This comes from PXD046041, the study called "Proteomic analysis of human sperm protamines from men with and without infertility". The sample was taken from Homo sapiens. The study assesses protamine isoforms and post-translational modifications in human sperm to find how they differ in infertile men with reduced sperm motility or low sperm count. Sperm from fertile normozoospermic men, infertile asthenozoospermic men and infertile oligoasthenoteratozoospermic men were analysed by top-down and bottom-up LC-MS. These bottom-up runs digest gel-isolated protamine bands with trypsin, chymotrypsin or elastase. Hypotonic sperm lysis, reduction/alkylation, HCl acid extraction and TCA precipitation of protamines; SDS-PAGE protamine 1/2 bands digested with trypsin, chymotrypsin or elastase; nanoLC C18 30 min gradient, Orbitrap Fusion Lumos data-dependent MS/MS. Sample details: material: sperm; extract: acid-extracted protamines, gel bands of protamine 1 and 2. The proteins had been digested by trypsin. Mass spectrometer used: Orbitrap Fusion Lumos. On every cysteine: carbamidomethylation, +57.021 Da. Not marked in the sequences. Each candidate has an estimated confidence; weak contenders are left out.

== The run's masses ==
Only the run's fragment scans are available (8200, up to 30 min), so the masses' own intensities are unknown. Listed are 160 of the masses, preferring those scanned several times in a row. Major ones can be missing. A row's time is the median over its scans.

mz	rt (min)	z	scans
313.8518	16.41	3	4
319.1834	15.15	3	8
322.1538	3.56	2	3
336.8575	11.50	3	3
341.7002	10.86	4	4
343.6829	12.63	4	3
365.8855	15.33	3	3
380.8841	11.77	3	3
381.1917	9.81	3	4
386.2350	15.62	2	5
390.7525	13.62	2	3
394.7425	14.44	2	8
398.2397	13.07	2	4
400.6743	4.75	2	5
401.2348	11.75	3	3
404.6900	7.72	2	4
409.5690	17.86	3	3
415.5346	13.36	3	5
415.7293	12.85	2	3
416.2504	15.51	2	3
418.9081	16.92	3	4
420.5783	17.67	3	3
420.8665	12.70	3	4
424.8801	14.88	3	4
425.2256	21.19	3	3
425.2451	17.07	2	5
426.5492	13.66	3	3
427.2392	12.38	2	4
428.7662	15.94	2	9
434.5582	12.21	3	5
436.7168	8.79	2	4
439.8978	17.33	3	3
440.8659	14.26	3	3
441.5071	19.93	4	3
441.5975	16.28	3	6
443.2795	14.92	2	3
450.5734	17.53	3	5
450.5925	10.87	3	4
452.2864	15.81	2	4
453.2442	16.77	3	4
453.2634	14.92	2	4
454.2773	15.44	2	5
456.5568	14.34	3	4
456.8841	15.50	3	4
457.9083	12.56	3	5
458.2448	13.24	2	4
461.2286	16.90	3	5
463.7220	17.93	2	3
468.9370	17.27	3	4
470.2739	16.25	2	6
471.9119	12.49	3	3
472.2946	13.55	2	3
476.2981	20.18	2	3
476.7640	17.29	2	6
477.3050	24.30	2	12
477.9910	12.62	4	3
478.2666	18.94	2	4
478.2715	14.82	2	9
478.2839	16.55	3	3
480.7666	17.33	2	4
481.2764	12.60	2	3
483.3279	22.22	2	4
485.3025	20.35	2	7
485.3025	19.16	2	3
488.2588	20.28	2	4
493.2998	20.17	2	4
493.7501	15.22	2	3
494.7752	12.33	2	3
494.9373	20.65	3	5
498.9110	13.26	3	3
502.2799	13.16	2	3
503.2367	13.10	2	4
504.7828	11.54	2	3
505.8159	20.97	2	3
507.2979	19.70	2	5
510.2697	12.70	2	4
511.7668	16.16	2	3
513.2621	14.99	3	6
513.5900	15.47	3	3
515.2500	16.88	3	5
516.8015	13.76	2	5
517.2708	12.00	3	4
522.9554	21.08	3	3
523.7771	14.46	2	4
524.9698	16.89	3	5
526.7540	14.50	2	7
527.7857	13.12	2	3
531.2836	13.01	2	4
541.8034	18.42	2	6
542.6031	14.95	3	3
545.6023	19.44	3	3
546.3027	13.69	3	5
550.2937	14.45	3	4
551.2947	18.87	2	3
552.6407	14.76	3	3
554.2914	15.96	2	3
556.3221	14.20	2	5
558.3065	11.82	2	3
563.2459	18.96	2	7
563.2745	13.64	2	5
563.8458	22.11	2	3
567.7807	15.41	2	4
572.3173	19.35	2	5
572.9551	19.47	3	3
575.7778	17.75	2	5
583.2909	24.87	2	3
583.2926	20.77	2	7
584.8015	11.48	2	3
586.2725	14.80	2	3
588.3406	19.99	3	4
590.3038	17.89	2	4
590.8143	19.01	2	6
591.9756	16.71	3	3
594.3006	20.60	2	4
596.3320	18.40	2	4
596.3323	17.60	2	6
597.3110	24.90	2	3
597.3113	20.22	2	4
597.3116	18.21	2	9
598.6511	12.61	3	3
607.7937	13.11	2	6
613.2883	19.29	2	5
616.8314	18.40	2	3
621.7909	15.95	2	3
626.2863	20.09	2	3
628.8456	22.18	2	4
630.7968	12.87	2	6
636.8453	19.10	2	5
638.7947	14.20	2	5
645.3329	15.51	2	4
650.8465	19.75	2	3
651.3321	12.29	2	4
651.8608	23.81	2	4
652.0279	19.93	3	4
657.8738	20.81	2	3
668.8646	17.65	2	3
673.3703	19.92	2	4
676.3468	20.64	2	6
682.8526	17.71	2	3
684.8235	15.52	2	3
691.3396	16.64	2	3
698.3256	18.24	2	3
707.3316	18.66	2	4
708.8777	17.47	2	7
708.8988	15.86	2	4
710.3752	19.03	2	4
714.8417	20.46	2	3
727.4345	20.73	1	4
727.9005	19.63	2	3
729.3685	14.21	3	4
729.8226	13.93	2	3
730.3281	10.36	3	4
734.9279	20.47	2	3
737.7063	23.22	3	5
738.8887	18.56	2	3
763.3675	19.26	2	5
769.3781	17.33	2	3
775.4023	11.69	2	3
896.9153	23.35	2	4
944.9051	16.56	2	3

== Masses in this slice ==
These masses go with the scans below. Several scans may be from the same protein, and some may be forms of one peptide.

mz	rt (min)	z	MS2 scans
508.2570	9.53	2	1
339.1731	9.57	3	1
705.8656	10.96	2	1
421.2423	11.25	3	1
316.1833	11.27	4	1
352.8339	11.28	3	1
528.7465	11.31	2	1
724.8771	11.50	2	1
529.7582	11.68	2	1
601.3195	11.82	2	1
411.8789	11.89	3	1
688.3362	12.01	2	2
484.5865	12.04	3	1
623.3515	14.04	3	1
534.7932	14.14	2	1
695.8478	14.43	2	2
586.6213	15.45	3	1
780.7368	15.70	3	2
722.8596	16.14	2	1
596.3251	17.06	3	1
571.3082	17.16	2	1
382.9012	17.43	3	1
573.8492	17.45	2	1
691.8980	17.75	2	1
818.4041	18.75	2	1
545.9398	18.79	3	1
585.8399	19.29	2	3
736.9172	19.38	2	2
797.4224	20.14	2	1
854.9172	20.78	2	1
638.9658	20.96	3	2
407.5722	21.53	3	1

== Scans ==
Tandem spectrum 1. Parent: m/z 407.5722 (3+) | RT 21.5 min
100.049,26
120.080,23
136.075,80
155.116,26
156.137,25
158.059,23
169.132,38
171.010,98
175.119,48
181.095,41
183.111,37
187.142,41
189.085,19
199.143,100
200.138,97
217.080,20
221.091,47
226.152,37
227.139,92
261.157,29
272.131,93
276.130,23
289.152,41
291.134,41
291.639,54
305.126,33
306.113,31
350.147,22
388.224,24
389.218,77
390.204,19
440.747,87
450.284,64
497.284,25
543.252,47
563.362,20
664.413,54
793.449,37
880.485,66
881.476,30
Proposed peptides: {"NLLSETIFKR": 0.99}
Fragment ions: [(120.080, "imm F"), (175.119, "y1"), (200.138, "a2"), (388.224, "y6-H2O++"), (440.747, "y7++"), (450.284, "y3"), (497.284, "y8++"), (563.362, "y4"), (664.413, "y5"), (793.449, "y6"), (880.485, "y7")]

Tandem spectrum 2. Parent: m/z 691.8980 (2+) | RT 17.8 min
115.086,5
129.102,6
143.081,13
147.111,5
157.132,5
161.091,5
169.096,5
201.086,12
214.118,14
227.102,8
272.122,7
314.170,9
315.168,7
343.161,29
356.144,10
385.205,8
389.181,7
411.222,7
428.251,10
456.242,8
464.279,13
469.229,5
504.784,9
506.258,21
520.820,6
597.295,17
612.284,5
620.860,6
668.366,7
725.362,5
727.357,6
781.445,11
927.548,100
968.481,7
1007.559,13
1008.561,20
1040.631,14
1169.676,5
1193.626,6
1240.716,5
Proposed peptides: {"AAAELPLEAEKIK": 0.90}
Fragment ions: [(115.086, "a2"), (129.102, "y1-H2O"), (143.081, "b2"), (147.111, "y1"), (201.086, "int. AE"), (214.118, "b3"), (272.122, "int. AAE"), (314.170, "int. AEL"), (315.168, "a4"), (343.161, "b4"), (385.205, "int. AAEL"), (411.222, "int. AELP"), (428.251, "a5"), (456.242, "b5"), (464.279, "y8++"), (520.820, "y9++"), (620.860, "y11++"), (927.548, "y8"), (1040.631, "y9"), (1169.676, "y10"), (1240.716, "y11")]

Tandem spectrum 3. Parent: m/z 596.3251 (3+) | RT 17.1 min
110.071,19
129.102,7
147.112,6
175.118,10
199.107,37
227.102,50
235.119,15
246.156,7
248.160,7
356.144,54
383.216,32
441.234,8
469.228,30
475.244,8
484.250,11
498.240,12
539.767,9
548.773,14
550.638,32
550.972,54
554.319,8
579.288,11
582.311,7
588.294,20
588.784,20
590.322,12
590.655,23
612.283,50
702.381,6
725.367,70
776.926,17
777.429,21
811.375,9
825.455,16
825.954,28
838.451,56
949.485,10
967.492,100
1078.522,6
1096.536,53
Proposed peptides: {"HPPCLSQ(+0.98)RPLAAPLTK": 0.55}
Fragment ions: [(110.071, "imm H"), (129.102, "y1-H2O"), (147.112, "y1"), (235.119, "b2"), (248.160, "y2"), (550.638, "y15+++"), (550.972, "y15+++ M+1"), (590.322, "parent-H2O+++"), (590.655, "parent-NH3+++"), (776.926, "y14++"), (777.429, "y14++ M+1"), (825.455, "y15++"), (825.954, "y15++ M+1")]

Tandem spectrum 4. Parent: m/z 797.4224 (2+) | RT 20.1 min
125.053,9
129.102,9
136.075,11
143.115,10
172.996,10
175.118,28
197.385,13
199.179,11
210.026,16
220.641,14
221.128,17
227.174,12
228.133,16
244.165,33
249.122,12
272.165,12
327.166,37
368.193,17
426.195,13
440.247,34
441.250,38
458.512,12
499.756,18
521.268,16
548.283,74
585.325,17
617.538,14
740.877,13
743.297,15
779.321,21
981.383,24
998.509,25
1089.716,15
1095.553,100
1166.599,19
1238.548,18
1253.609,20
Proposed peptides: {"LGGLSAPPWAKPEDR": 0.99}
Fragment ions: [(143.115, "a2"), (175.118, "y1"), (228.133, "b3"), (499.756, "y8++"), (548.283, "y9++"), (740.877, "y14++"), (998.509, "y8"), (1095.553, "y9"), (1166.599, "y10"), (1253.609, "y11")]

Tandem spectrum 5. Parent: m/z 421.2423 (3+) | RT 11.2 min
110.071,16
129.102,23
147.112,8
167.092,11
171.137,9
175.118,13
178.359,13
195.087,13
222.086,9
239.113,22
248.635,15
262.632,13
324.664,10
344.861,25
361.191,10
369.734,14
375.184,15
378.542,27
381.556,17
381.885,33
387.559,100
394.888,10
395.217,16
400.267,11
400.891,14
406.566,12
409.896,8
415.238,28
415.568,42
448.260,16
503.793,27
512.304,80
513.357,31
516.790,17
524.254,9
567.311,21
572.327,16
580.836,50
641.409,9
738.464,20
Proposed peptides: {"THREPQLRPK": 0.99}
Fragment ions: [(110.071, "imm H"), (129.102, "y1-H2O"), (147.112, "y1"), (239.113, "b2"), (262.632, "b4++"), (369.734, "y6++"), (375.184, "b6++"), (387.559, "y9+++"), (395.217, "b3"), (400.267, "y3"), (415.238, "parent-H2O+++"), (415.568, "parent-NH3+++"), (503.793, "y8-NH3++"), (512.304, "y8++"), (513.357, "y4"), (524.254, "b4"), (572.327, "y9-NH3++"), (580.836, "y9++"), (641.409, "y5"), (738.464, "y6")]

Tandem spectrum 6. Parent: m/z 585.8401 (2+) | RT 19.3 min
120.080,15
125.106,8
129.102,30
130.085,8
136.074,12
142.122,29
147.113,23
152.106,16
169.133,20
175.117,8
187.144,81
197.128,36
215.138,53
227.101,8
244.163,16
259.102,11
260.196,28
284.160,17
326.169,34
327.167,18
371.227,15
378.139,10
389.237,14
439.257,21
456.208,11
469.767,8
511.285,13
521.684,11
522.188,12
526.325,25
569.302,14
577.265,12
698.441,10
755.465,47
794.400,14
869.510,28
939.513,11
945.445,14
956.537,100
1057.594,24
Proposed peptides: {"LTSNGLPVELK": 0.99}
Fragment ions: [(129.102, "y1-H2O"), (130.085, "y1-NH3"), (147.113, "y1"), (187.144, "a2"), (197.128, "b2-H2O"), (215.138, "b2"), (259.102, "int. SNG"), (260.196, "y2"), (284.160, "b3-H2O"), (326.169, "int. PVE"), (371.227, "y3-H2O"), (389.237, "y3"), (439.257, "int. LPVE"), (456.208, "b5-NH3"), (469.767, "y9-H2O++"), (698.441, "y6"), (755.465, "y7"), (869.510, "y8"), (939.513, "y9-NH3"), (956.537, "y9"), (1057.594, "y10")]

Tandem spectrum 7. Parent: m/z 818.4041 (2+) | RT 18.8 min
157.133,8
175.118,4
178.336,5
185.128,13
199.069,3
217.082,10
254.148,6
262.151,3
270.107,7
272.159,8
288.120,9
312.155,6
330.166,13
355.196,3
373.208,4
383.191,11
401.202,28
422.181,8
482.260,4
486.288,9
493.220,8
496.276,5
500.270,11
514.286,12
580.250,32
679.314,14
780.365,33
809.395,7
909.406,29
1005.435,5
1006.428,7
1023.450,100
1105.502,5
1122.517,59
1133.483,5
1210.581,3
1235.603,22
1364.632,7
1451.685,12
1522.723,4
Proposed peptides: {"IASELVNETVSACSR": 0.99}
Fragment ions: [(157.133, "a2"), (175.118, "y1"), (185.128, "b2"), (199.069, "int. SE-H2O"), (217.082, "int. SE"), (254.148, "b3-H2O"), (262.151, "y2"), (270.107, "int. ASE-H2O"), (272.159, "b3"), (288.120, "int. ASE"), (312.155, "int. SEL-H2O"), (330.166, "int. SEL"), (373.208, "a4"), (383.191, "b4-H2O"), (401.202, "b4"), (422.181, "y3"), (486.288, "a5"), (493.220, "y4"), (496.276, "b5-H2O"), (514.286, "b5"), (580.250, "y5"), (679.314, "y6"), (780.365, "y7"), (809.395, "parent-H2O++"), (909.406, "y8"), (1005.435, "y9-H2O"), (1006.428, "y9-NH3"), (1023.450, "y9"), (1105.502, "y10-NH3"), (1122.517, "y10"), (1235.603, "y11"), (1451.685, "y13"), (1522.723, "y14")]

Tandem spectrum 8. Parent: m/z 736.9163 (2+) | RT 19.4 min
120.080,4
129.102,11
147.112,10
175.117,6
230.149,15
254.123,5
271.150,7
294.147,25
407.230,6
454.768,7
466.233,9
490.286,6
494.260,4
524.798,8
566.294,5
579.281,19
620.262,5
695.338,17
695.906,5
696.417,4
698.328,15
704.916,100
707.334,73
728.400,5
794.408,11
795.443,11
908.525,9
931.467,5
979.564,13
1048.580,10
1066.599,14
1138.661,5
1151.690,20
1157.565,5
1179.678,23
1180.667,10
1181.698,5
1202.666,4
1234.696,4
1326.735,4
Proposed peptides: {"NRPQVSLLASIM(+15.99)K": 0.99}
Fragment ions: [(129.102, "y1-H2O"), (147.112, "y1"), (230.149, "y2-CH4SO"), (254.123, "b2-NH3"), (271.150, "b2"), (294.147, "y2"), (407.230, "y3"), (454.768, "b8++"), (490.286, "b9++"), (494.260, "y4"), (524.798, "b10-H2O++"), (704.916, "parent-CH4SO++"), (728.400, "parent-NH3++"), (795.443, "b7"), (908.525, "b8"), (979.564, "b9"), (1048.580, "b10-H2O"), (1066.599, "b10"), (1151.690, "a11"), (1179.678, "b11"), (1202.666, "y11")]

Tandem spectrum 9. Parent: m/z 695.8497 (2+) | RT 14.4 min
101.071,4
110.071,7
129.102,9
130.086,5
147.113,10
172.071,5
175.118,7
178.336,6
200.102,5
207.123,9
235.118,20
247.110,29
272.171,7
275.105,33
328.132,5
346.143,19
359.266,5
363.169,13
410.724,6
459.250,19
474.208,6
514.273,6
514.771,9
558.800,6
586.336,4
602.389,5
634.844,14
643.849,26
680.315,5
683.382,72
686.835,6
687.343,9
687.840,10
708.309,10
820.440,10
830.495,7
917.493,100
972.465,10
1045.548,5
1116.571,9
Proposed peptides: none found

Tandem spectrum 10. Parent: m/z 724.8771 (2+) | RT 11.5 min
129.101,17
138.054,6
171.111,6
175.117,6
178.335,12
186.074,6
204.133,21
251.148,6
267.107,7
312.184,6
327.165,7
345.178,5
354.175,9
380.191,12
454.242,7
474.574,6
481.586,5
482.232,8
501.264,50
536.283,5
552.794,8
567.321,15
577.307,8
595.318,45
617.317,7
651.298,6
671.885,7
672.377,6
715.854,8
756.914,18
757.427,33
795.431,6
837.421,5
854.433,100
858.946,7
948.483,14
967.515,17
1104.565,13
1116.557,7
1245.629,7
Proposed peptides: {"SKEHLPQQPAEGK": 0.99}
Fragment ions: [(129.101, "y1-H2O"), (204.133, "y2"), (251.148, "int. HL"), (267.107, "int. EH"), (327.165, "b3-H2O"), (345.178, "b3"), (354.175, "int. PQQ"), (380.191, "int. EHL"), (454.242, "a4"), (482.232, "b4"), (501.264, "y5"), (552.794, "y10++"), (567.321, "a5"), (577.307, "b5-H2O"), (595.318, "b5"), (617.317, "y11++"), (854.433, "y8"), (948.483, "b8"), (967.515, "y9"), (1104.565, "y10"), (1245.629, "b11")]

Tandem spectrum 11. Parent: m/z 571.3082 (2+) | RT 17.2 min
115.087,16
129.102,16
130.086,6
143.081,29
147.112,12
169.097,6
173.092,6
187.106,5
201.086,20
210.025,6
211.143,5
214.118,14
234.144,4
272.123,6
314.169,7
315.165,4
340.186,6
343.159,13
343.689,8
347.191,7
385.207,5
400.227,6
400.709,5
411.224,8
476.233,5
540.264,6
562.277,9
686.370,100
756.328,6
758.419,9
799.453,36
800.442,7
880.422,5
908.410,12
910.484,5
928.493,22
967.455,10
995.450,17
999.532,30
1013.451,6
Compared with scan 2, the neutral mass is about 241.18 Da lighter. The peaks in common include that scan's b2, b3, b4 and y1. Moved by the same mass, divided by the ion's charge: that scan's y8 to 686.370 (y6 here), y8++ to 343.689 (y6++ here), y9 to 799.453 (y7 here), y9++ to 400.227 (y7++ here), y10 to 928.493 (y8 here).
Proposed peptides: {"AAAELPLEAEK": 0.99}
Fragment ions: [(115.087, "a2"), (129.102, "y1-H2O"), (130.086, "y1-NH3"), (143.081, "b2"), (147.112, "y1"), (173.092, "int. AE-CO"), (201.086, "int. AE"), (211.143, "int. LP"), (214.118, "b3"), (272.123, "int. AAE"), (314.169, "int. AEL"), (315.165, "a4"), (340.186, "int. ELP"), (343.159, "b4"), (343.689, "y6++"), (347.191, "y3"), (385.207, "int. AAEL"), (400.227, "y7++"), (411.224, "int. AELP"), (476.233, "y4"), (540.264, "int. PLEAE"), (686.370, "y6"), (799.453, "y7"), (910.484, "y8-H2O"), (928.493, "y8"), (999.532, "y9")]

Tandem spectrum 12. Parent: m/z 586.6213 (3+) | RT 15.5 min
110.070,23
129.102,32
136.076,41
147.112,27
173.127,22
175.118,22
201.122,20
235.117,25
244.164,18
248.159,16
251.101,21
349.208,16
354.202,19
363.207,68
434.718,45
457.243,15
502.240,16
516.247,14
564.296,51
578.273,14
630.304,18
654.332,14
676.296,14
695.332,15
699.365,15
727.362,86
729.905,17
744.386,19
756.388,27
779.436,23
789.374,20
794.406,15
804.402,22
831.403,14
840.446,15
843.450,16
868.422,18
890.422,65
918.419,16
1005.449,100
Proposed peptides: {"PHKGFSVDYYNTTTK": 0.99}
Fragment ions: [(110.070, "imm H"), (129.102, "y1-H2O"), (136.076, "imm Y"), (147.112, "y1"), (235.117, "b2"), (248.159, "y2"), (349.208, "y3"), (363.207, "b3"), (434.718, "b8++"), (516.247, "b9++"), (564.296, "y5"), (654.332, "b6"), (727.362, "y6"), (868.422, "b8"), (890.422, "y7"), (1005.449, "y8")]

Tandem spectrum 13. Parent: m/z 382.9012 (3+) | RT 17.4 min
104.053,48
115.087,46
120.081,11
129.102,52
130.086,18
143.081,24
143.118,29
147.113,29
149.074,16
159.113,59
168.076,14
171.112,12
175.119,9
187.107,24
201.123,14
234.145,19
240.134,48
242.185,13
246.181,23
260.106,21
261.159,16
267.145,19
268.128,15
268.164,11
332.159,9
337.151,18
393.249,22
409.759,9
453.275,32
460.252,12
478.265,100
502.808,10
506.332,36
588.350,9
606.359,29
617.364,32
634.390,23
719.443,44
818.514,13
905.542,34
Proposed peptides: {"AAVSVLKPFSK": 0.99}
Fragment ions: [(115.087, "a2"), (120.081, "imm F"), (129.102, "y1-H2O"), (130.086, "y1-NH3"), (143.081, "b2"), (143.118, "int. AV-CO"), (147.113, "y1"), (159.113, "int. VS-CO"), (171.112, "int. AV"), (187.107, "int. VS"), (234.145, "y2"), (242.185, "int. LK"), (332.159, "int. PFS"), (409.759, "y7++"), (453.275, "y8++"), (460.252, "y4-H2O"), (478.265, "y4"), (502.808, "y9++"), (588.350, "y5-H2O"), (606.359, "y5"), (719.443, "y6"), (818.514, "y7"), (905.542, "y8")]

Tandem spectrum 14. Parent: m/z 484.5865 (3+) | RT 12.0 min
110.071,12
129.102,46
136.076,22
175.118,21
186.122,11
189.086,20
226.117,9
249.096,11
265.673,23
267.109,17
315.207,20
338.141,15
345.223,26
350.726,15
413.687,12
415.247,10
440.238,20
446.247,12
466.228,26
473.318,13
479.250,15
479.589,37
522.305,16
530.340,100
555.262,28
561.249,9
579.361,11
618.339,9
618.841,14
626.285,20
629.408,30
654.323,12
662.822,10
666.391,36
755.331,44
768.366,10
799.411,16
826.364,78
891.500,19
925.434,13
Proposed peptides: {"DTDKTPQSIYRK": 0.90}
Fragment ions: [(129.102, "y1-H2O"), (136.076, "imm Y"), (189.086, "a2"), (446.247, "y11+++"), (561.249, "b5"), (579.361, "y4"), (618.339, "y10++"), (618.841, "y10++ M+1"), (666.391, "y5"), (891.500, "y7")]

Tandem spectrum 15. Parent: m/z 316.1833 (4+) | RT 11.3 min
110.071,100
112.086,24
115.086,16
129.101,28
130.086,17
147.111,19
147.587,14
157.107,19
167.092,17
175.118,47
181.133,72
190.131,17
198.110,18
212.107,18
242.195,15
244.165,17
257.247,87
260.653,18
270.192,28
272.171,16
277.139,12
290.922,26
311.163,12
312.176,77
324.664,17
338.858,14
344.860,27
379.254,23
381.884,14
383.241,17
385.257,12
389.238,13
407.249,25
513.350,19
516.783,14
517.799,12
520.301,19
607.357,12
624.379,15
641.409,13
Same neutral mass as scan 5, at another charge and at about the same time. Shared peaks include scan 5's y1, y4 and y5.
Proposed peptides: {"THREPQLRPK": 0.98}
Fragment ions: [(110.071, "imm H"), (112.086, "imm R-NH3"), (129.101, "y1-H2O"), (130.086, "y1-NH3"), (147.111, "y1"), (198.110, "b3++"), (244.165, "y2"), (290.922, "y9++++"), (311.163, "b5++"), (383.241, "y3-NH3"), (513.350, "y4"), (624.379, "y5-NH3"), (641.409, "y5")]

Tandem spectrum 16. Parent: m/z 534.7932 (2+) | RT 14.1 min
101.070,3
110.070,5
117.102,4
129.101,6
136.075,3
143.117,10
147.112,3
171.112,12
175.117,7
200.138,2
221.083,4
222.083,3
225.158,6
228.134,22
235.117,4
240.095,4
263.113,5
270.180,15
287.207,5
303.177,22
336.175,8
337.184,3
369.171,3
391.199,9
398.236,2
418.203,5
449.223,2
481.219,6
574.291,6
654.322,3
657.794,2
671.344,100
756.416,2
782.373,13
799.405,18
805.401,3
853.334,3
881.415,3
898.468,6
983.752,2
Proposed peptides: {"GLVQPGVDQR": 0.99}
Fragment ions: [(101.070, "imm Q"), (143.117, "a2"), (171.112, "b2"), (175.117, "y1"), (200.138, "int. VQ-CO"), (228.134, "int. VQ"), (270.180, "b3"), (303.177, "y2"), (336.175, "y6++"), (391.199, "y7-H2O++"), (398.236, "b4"), (418.203, "y3"), (574.291, "y5"), (654.322, "y6-NH3"), (671.344, "y6"), (782.373, "y7-NH3"), (799.405, "y7"), (898.468, "y8")]

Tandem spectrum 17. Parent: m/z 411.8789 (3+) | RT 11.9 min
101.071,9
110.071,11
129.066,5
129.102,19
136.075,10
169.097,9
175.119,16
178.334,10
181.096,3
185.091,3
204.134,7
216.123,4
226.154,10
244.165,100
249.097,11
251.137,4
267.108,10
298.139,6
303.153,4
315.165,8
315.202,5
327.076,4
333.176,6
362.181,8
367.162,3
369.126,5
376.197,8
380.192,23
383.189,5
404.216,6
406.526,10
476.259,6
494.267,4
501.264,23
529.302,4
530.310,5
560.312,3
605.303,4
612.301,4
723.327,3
Relative to scan 10, the neutral mass is about 215.12 Da lighter. Shared peaks include that scan's y2 and y5. Shifted by that mass: that scan's b4 to 267.108 (b2 here), b5 to 380.192 (b3 here).
Proposed peptides: {"EHLPQQPAEGK": 0.99}
Fragment ions: [(101.071, "imm Q"), (110.071, "imm H"), (129.102, "y1-H2O"), (204.134, "y2"), (249.097, "b2-H2O"), (251.137, "y5++"), (267.108, "b2"), (298.139, "int. PAE"), (303.153, "b5++"), (315.165, "y6++"), (333.176, "y3"), (362.181, "b3-H2O"), (380.192, "b3"), (404.216, "y4"), (476.259, "int. HLPQ"), (501.264, "y5"), (605.303, "b5"), (612.301, "y6-NH3")]

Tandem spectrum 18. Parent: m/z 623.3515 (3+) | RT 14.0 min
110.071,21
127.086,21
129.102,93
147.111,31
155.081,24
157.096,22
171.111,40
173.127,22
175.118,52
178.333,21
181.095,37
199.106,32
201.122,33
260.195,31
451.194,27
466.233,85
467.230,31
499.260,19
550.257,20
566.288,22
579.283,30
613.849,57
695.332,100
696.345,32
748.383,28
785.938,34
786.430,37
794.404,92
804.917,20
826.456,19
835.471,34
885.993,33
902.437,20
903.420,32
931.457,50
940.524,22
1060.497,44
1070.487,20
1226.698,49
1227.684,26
Proposed peptides: {"PTVDTKPPVAHTNHILK": 0.90}
Fragment ions: [(110.071, "imm H"), (129.102, "y1-H2O"), (147.111, "y1"), (171.111, "a2"), (181.095, "b2-H2O"), (199.106, "b2"), (260.195, "y2"), (613.849, "y11++"), (748.383, "b14++"), (785.938, "y14++"), (804.917, "b15++"), (826.456, "y15-H2O++"), (835.471, "y15++"), (885.993, "y16++"), (1226.698, "y11")]

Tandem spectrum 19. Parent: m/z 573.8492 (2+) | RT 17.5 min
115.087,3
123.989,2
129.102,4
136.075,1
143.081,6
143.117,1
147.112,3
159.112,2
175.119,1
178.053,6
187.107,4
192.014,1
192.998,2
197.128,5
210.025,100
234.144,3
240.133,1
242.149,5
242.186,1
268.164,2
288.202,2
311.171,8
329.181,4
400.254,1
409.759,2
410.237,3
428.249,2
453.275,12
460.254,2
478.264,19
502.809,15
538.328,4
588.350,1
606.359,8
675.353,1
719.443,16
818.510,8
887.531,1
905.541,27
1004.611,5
Same neutral mass as scan 13, in a different charge state and at about the same time. The peaks in common include that scan's y4, y5, y6, y7, y7++, y8, y8++ and y9++.
Proposed peptides: {"AAVSVLKPFSK": 0.99}
Fragment ions: [(115.087, "a2"), (129.102, "y1-H2O"), (143.081, "b2"), (147.112, "y1"), (159.112, "int. VS-CO"), (187.107, "int. VS"), (234.144, "y2"), (242.149, "b3"), (242.186, "int. LK"), (311.171, "b4-H2O"), (329.181, "b4"), (400.254, "a5"), (409.759, "y7++"), (410.237, "b5-H2O"), (428.249, "b5"), (453.275, "y8++"), (460.254, "y4-H2O"), (478.264, "y4"), (502.809, "y9++"), (538.328, "y10++"), (588.350, "y5-H2O"), (606.359, "y5"), (719.443, "y6"), (818.510, "y7"), (887.531, "y8-H2O"), (905.541, "y8"), (1004.611, "y9")]

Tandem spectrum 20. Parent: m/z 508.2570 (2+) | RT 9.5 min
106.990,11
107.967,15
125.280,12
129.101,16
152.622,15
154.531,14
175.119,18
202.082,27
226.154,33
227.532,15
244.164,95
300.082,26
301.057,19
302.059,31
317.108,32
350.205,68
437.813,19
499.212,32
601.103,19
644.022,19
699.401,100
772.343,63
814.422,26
Proposed peptides: {"SNDPKTEPK": 0.90}
Fragment ions: [(129.101, "y1-H2O"), (202.082, "b2"), (226.154, "y2-H2O"), (244.164, "y2"), (300.082, "b3-NH3"), (317.108, "b3"), (350.205, "y6++"), (699.401, "y6"), (772.343, "b7"), (814.422, "y7")]

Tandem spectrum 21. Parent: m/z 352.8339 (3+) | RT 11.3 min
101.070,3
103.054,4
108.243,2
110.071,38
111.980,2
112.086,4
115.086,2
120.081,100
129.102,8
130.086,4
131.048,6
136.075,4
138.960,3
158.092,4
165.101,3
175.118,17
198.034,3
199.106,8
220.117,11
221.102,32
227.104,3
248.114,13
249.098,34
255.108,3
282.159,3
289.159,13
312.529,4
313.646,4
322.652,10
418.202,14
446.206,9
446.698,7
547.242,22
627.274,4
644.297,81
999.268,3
Proposed peptides: {"FQHPEENR": 0.99}
Fragment ions: [(101.070, "imm Q"), (110.071, "imm H"), (112.086, "imm R-NH3"), (120.081, "imm F"), (158.092, "y1-NH3"), (175.118, "y1"), (199.106, "int. PE-CO"), (227.104, "int. PE"), (289.159, "y2"), (313.646, "y5-H2O++"), (322.652, "y5++"), (418.202, "y3"), (446.206, "y7-H2O++"), (446.698, "y7-NH3++"), (547.242, "y4"), (627.274, "y5-NH3"), (644.297, "y5")]

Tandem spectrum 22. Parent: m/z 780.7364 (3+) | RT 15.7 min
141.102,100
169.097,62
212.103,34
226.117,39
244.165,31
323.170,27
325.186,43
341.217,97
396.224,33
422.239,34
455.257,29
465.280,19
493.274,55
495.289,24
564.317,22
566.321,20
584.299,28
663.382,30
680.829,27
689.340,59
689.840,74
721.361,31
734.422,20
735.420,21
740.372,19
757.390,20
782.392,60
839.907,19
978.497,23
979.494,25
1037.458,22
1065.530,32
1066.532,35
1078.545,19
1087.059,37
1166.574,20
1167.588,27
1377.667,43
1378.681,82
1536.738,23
Proposed peptides: {"APPQVAVAAGTPNTSGSIHENPPK": 0.99}
Fragment ions: [(141.102, "a2"), (169.097, "b2"), (212.103, "int. PN"), (226.117, "int. PQ"), (244.165, "y2"), (323.170, "int. PPQ"), (325.186, "int. PQV"), (341.217, "y3"), (396.224, "int. PQVA"), (422.239, "int. PPQV"), (455.257, "y4"), (465.280, "a5"), (493.274, "b5"), (495.289, "int. PQVAV"), (564.317, "b6"), (584.299, "y5"), (663.382, "b7"), (680.829, "y13-NH3++"), (689.340, "y13++"), (689.840, "y13++ M+1"), (721.361, "y6"), (734.422, "b8"), (978.497, "y9"), (979.494, "y9 M+1"), (1065.530, "y10"), (1066.532, "y10 M+1"), (1166.574, "y11"), (1377.667, "y13")]

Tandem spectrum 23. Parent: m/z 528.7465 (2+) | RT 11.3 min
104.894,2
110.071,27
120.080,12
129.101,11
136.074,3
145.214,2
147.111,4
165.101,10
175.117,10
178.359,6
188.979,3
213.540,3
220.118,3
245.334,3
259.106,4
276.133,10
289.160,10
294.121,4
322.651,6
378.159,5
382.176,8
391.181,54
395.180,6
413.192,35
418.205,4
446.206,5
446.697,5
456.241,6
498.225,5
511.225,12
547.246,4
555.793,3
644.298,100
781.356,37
The same neutral mass as scan 21, at another charge and at about the same time. Recurring here: scan 21's y1, y2, y3, y4, y5 and y5++.
Proposed peptides: {"FQHPEENR": 0.99}
Fragment ions: [(110.071, "imm H"), (120.080, "imm F"), (175.117, "y1"), (259.106, "b2-NH3"), (276.133, "b2"), (289.160, "y2"), (322.651, "y5++"), (382.176, "y6-H2O++"), (391.181, "y6++"), (395.180, "b3-H2O"), (413.192, "b3"), (418.205, "y3"), (446.206, "y7-H2O++"), (446.697, "y7-NH3++"), (547.246, "y4"), (644.298, "y5"), (781.356, "y6")]

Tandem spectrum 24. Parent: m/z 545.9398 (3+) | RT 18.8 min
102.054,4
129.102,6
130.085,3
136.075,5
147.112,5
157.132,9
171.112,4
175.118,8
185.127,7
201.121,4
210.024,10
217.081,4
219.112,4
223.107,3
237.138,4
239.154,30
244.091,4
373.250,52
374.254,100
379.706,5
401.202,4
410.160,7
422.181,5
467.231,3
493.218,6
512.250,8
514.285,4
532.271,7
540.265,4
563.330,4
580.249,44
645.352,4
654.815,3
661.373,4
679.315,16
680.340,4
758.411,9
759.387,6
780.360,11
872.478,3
The same neutral mass as scan 7, in a different charge state and at about the same time. The peaks in common include scan 7's b4, b5, y1, y3, y4, y5, y6 and y7.
Proposed peptides: {"IASELVNETVSACSR": 0.99}
Fragment ions: [(102.054, "imm E"), (157.132, "a2"), (175.118, "y1"), (185.127, "b2"), (401.202, "b4"), (422.181, "y3"), (493.218, "y4"), (514.285, "b5"), (540.265, "parent-NH3+++"), (580.249, "y5"), (679.315, "y6"), (780.360, "y7")]

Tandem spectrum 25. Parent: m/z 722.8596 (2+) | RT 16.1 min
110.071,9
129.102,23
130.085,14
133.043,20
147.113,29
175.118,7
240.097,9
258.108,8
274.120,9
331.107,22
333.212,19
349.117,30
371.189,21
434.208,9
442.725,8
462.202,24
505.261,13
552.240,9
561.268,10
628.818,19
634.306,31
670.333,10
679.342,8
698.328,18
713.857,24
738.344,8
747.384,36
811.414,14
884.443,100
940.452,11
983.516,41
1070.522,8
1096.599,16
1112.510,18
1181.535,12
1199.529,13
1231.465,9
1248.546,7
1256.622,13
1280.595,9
Proposed peptides: {"STCLVHIEGDSVK": 0.99}
Fragment ions: [(110.071, "imm H"), (129.102, "y1-H2O"), (130.085, "y1-NH3"), (133.043, "imm C(cam)"), (147.113, "y1"), (274.120, "int. CL"), (331.107, "b3-H2O"), (333.212, "y3"), (349.117, "b3"), (434.208, "y8-NH3++"), (442.725, "y8++"), (462.202, "b4"), (505.261, "y5"), (561.268, "b5"), (628.818, "y11++"), (634.306, "y6"), (670.333, "y12-H2O++"), (679.342, "y12++"), (698.328, "b6"), (713.857, "parent-H2O++"), (747.384, "y7"), (811.414, "b7"), (884.443, "y8"), (940.452, "b8"), (983.516, "y9"), (1096.599, "y10"), (1112.510, "b10"), (1181.535, "b11-H2O"), (1199.529, "b11"), (1256.622, "y11"), (1280.595, "b12-H2O")]

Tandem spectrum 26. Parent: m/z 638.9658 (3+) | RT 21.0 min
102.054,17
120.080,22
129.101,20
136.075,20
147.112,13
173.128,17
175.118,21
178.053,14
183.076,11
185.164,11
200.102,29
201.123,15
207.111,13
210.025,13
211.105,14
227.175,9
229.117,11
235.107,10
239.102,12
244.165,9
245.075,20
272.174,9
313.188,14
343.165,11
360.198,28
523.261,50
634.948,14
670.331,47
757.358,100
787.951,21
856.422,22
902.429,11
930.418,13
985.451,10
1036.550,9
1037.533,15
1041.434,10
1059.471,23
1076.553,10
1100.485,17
Proposed peptides: {"AQLGN(+0.98)GSSVDEVSFYANR": 0.90}
Fragment ions: [(102.054, "imm E"), (120.080, "imm F"), (136.075, "imm Y"), (175.118, "y1"), (183.076, "b2-NH3"), (200.102, "b2"), (201.123, "int. EV-CO"), (207.111, "int. SF-CO"), (229.117, "int. EV"), (235.107, "int. SF"), (245.075, "int. DE"), (313.188, "b3"), (360.198, "y3"), (523.261, "y4"), (670.331, "y5"), (757.358, "y6"), (856.422, "y7"), (930.418, "b10"), (1041.434, "b11-H2O"), (1059.471, "b11"), (1100.485, "y9")]

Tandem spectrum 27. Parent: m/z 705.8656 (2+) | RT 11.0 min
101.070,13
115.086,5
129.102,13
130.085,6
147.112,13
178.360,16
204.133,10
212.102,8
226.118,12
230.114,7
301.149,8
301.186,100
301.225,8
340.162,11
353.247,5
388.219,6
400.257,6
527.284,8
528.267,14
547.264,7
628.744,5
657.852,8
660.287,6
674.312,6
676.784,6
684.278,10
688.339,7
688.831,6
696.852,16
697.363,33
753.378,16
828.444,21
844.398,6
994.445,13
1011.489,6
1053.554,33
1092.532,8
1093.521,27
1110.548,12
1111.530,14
Proposed peptides: {"QTQPQPHGHVPGK": 0.99}
Fragment ions: [(101.070, "a1"), (129.102, "y1-H2O"), (130.085, "y1-NH3"), (147.112, "y1"), (204.133, "y2"), (212.102, "b2-H2O"), (226.118, "int. QP"), (230.114, "b2"), (301.186, "y3"), (340.162, "b3-H2O"), (400.257, "y4"), (527.284, "y10++"), (528.267, "int. PHGHV"), (547.264, "b10-NH3++"), (696.852, "parent-H2O++"), (697.363, "parent-NH3++"), (828.444, "y8"), (994.445, "b9-NH3"), (1011.489, "b9"), (1053.554, "y10"), (1092.532, "b10-H2O"), (1093.521, "b10-NH3"), (1110.548, "b10")]

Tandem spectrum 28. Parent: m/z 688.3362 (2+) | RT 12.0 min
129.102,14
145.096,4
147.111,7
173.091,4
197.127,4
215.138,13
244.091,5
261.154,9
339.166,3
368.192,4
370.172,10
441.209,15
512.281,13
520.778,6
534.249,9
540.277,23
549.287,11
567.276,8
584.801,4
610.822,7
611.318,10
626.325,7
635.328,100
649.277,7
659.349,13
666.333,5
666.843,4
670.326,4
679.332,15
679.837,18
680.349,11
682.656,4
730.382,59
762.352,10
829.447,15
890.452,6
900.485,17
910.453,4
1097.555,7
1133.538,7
Proposed peptides: {"EINEKIDGSENK": 0.99}
Fragment ions: [(129.102, "y1-H2O"), (147.111, "y1"), (215.138, "a2"), (261.154, "y2"), (339.166, "b3-H2O"), (534.249, "y5"), (567.276, "y10++"), (649.277, "y6"), (679.332, "parent-H2O++"), (679.837, "parent-H2O++ M+1"), (762.352, "y7"), (890.452, "y8"), (1133.538, "y10")]

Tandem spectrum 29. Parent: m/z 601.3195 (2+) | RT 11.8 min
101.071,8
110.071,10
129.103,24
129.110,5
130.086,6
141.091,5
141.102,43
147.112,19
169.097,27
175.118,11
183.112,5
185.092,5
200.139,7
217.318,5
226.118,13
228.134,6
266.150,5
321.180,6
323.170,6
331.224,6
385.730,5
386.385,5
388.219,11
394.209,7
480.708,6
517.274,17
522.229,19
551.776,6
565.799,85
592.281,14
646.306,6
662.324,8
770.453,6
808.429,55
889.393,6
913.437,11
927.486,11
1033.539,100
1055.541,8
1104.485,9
Proposed peptides: {"APPQPQHEGLK": 0.99}
Fragment ions: [(101.071, "imm Q"), (110.071, "imm H"), (129.103, "y1-H2O"), (130.086, "y1-NH3"), (141.102, "a2"), (147.112, "y1"), (169.097, "b2"), (226.118, "int. PQ"), (266.150, "b3"), (323.170, "int. PPQ"), (394.209, "b4"), (517.274, "y9++"), (565.799, "y10++"), (662.324, "int. PQHEGL"), (808.429, "y7"), (1033.539, "y9")]

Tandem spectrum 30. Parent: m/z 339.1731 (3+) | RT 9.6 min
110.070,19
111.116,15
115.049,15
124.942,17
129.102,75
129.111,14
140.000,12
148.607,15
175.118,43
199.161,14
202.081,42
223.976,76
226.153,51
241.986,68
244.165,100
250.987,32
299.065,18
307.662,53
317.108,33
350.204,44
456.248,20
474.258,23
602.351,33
Same neutral mass as scan 20, in a different charge state and at about the same time. Shared peaks include scan 20's b2, b3, y2 and y6++.
Proposed peptides: {"SNDPKTEPK": 0.99}
Fragment ions: [(129.102, "y1-H2O"), (202.081, "b2"), (226.153, "y2-H2O"), (244.165, "y2"), (317.108, "b3"), (350.204, "y6++"), (456.248, "y4-H2O"), (474.258, "y4"), (602.351, "y5")]

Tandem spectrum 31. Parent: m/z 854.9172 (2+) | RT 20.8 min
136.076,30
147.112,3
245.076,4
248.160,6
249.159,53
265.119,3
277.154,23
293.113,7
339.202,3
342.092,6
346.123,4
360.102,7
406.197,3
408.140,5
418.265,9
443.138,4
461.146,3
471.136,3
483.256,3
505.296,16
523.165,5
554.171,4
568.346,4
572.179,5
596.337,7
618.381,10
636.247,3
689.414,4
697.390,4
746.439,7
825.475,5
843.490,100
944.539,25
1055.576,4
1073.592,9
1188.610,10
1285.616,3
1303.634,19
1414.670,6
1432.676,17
Proposed peptides: {"LYEDDETPGALSGLTK": 0.99}
Fragment ions: [(136.076, "imm Y"), (147.112, "y1"), (245.076, "int. ED"), (248.160, "y2"), (249.159, "a2"), (265.119, "int. YE-CO"), (277.154, "b2"), (293.113, "int. YE"), (339.202, "int. PGAL"), (342.092, "int. EDD-H2O"), (346.123, "int. DET"), (360.102, "int. EDD"), (406.197, "b3"), (408.140, "int. YED"), (418.265, "y4"), (483.256, "int. PGALSG"), (505.296, "y5"), (523.165, "int. YEDD"), (618.381, "y6"), (636.247, "b5"), (689.414, "y7"), (746.439, "y8"), (825.475, "y9-H2O"), (843.490, "y9"), (944.539, "y10"), (1055.576, "y11-H2O"), (1188.610, "y12"), (1285.616, "y13-H2O"), (1303.634, "y13"), (1414.670, "y14-H2O"), (1432.676, "y14")]

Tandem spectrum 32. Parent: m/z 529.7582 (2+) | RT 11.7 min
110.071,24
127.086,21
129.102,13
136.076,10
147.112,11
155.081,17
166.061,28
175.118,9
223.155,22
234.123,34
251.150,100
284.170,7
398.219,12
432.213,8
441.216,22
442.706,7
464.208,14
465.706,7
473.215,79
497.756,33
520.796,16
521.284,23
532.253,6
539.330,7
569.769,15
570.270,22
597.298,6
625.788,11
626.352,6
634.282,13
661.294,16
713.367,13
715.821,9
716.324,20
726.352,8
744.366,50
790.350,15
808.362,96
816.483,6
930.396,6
Proposed peptides: {"LHFEM(+15.99)THK": 0.99}
Fragment ions: [(110.071, "imm H"), (129.102, "y1-H2O"), (147.112, "y1"), (223.155, "a2"), (251.150, "b2"), (284.170, "y2"), (398.219, "b3"), (441.216, "y7-CH4SO++"), (464.208, "y7-H2O++"), (473.215, "y7++"), (497.756, "parent-CH4SO++"), (532.253, "y4"), (597.298, "y5-CH4SO"), (661.294, "y5"), (744.366, "y6-CH4SO"), (790.350, "y6-H2O"), (808.362, "y6")]

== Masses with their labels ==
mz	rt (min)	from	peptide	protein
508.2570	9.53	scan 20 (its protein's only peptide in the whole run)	SNDPKTEPK	LELP1 (rests on one peptide)
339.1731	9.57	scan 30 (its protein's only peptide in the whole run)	SNDPKTEPK	LELP1 (rests on one peptide)
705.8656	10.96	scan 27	QTQPQPHGHVPGK	IQCN
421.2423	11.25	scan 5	THREPQLRPK	TEX35
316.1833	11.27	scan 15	THREPQLRPK	TEX35
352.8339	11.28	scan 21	FQHPEENR	IQCN
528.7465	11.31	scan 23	FQHPEENR	IQCN
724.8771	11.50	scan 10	SKEHLPQQPAEGK	IQCN
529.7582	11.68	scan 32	LHFEM(+15.99)THK	AKAP3
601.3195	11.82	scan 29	APPQPQHEGLK	IQCN
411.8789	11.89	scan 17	EHLPQQPAEGK	IQCN
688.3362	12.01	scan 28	EINEKIDGSENK	AKAP3
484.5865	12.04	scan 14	DTDKTPQSIYRK	CFAP107
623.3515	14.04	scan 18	PTVDTKPPVAHTNHILK	CFAP97D1
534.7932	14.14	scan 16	GLVQPGVDQR	QRICH2
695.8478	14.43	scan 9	unassigned	-
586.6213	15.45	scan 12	PHKGFSVDYYNTTTK	AKAP3
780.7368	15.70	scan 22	APPQVAVAAGTPNTSGSIHENPPK	IQCN
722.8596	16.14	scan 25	STCLVHIEGDSVK	IQCN
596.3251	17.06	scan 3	HPPCLSQ(+0.98)RPLAAPLTK (uncertain)	IQCN, if the peptide is right
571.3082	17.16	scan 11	AAAELPLEAEK	IQCN
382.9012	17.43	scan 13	AAVSVLKPFSK	LRRC37A (or a close relative)
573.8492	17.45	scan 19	AAVSVLKPFSK	LRRC37A (or a close relative)
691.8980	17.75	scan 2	AAAELPLEAEKIK	IQCN
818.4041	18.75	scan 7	IASELVNETVSACSR	AKAP3
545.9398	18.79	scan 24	IASELVNETVSACSR	AKAP3
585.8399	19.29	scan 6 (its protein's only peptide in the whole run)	LTSNGLPVELK	LRRC18 (rests on one peptide)
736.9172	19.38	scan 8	NRPQVSLLASIM(+15.99)K	IQCN
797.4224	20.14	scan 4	LGGLSAPPWAKPEDR	IQCN
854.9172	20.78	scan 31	LYEDDETPGALSGLTK	AKAP3
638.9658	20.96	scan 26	AQLGN(+0.98)GSSVDEVSFYANR	AKAP3
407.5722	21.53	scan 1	NLLSETIFKR	AKAP3

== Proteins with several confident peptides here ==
- Scans 1, 7, 12, 24, 26, 28, 31 and 32: 7 peptides of A-kinase anchor protein 3 (AKAP3, O75969). These scans cover residues 77-91, 97-104, 113-130, 142-153, 174-188, 600-609 and 640-655 of its 853 residues.
- Scans 2, 4, 8, 10, 11, 17, 21, 22, 23, 25, 27 and 29: 11 peptides of IQ domain-containing protein N (IQCN, Q9H0B3). These scans cover residues 50-73, 173-180, 268-280, 427-439, 530-553, 595-607 and 788-815 of its 1180 residues. Scan 3 may belong here too.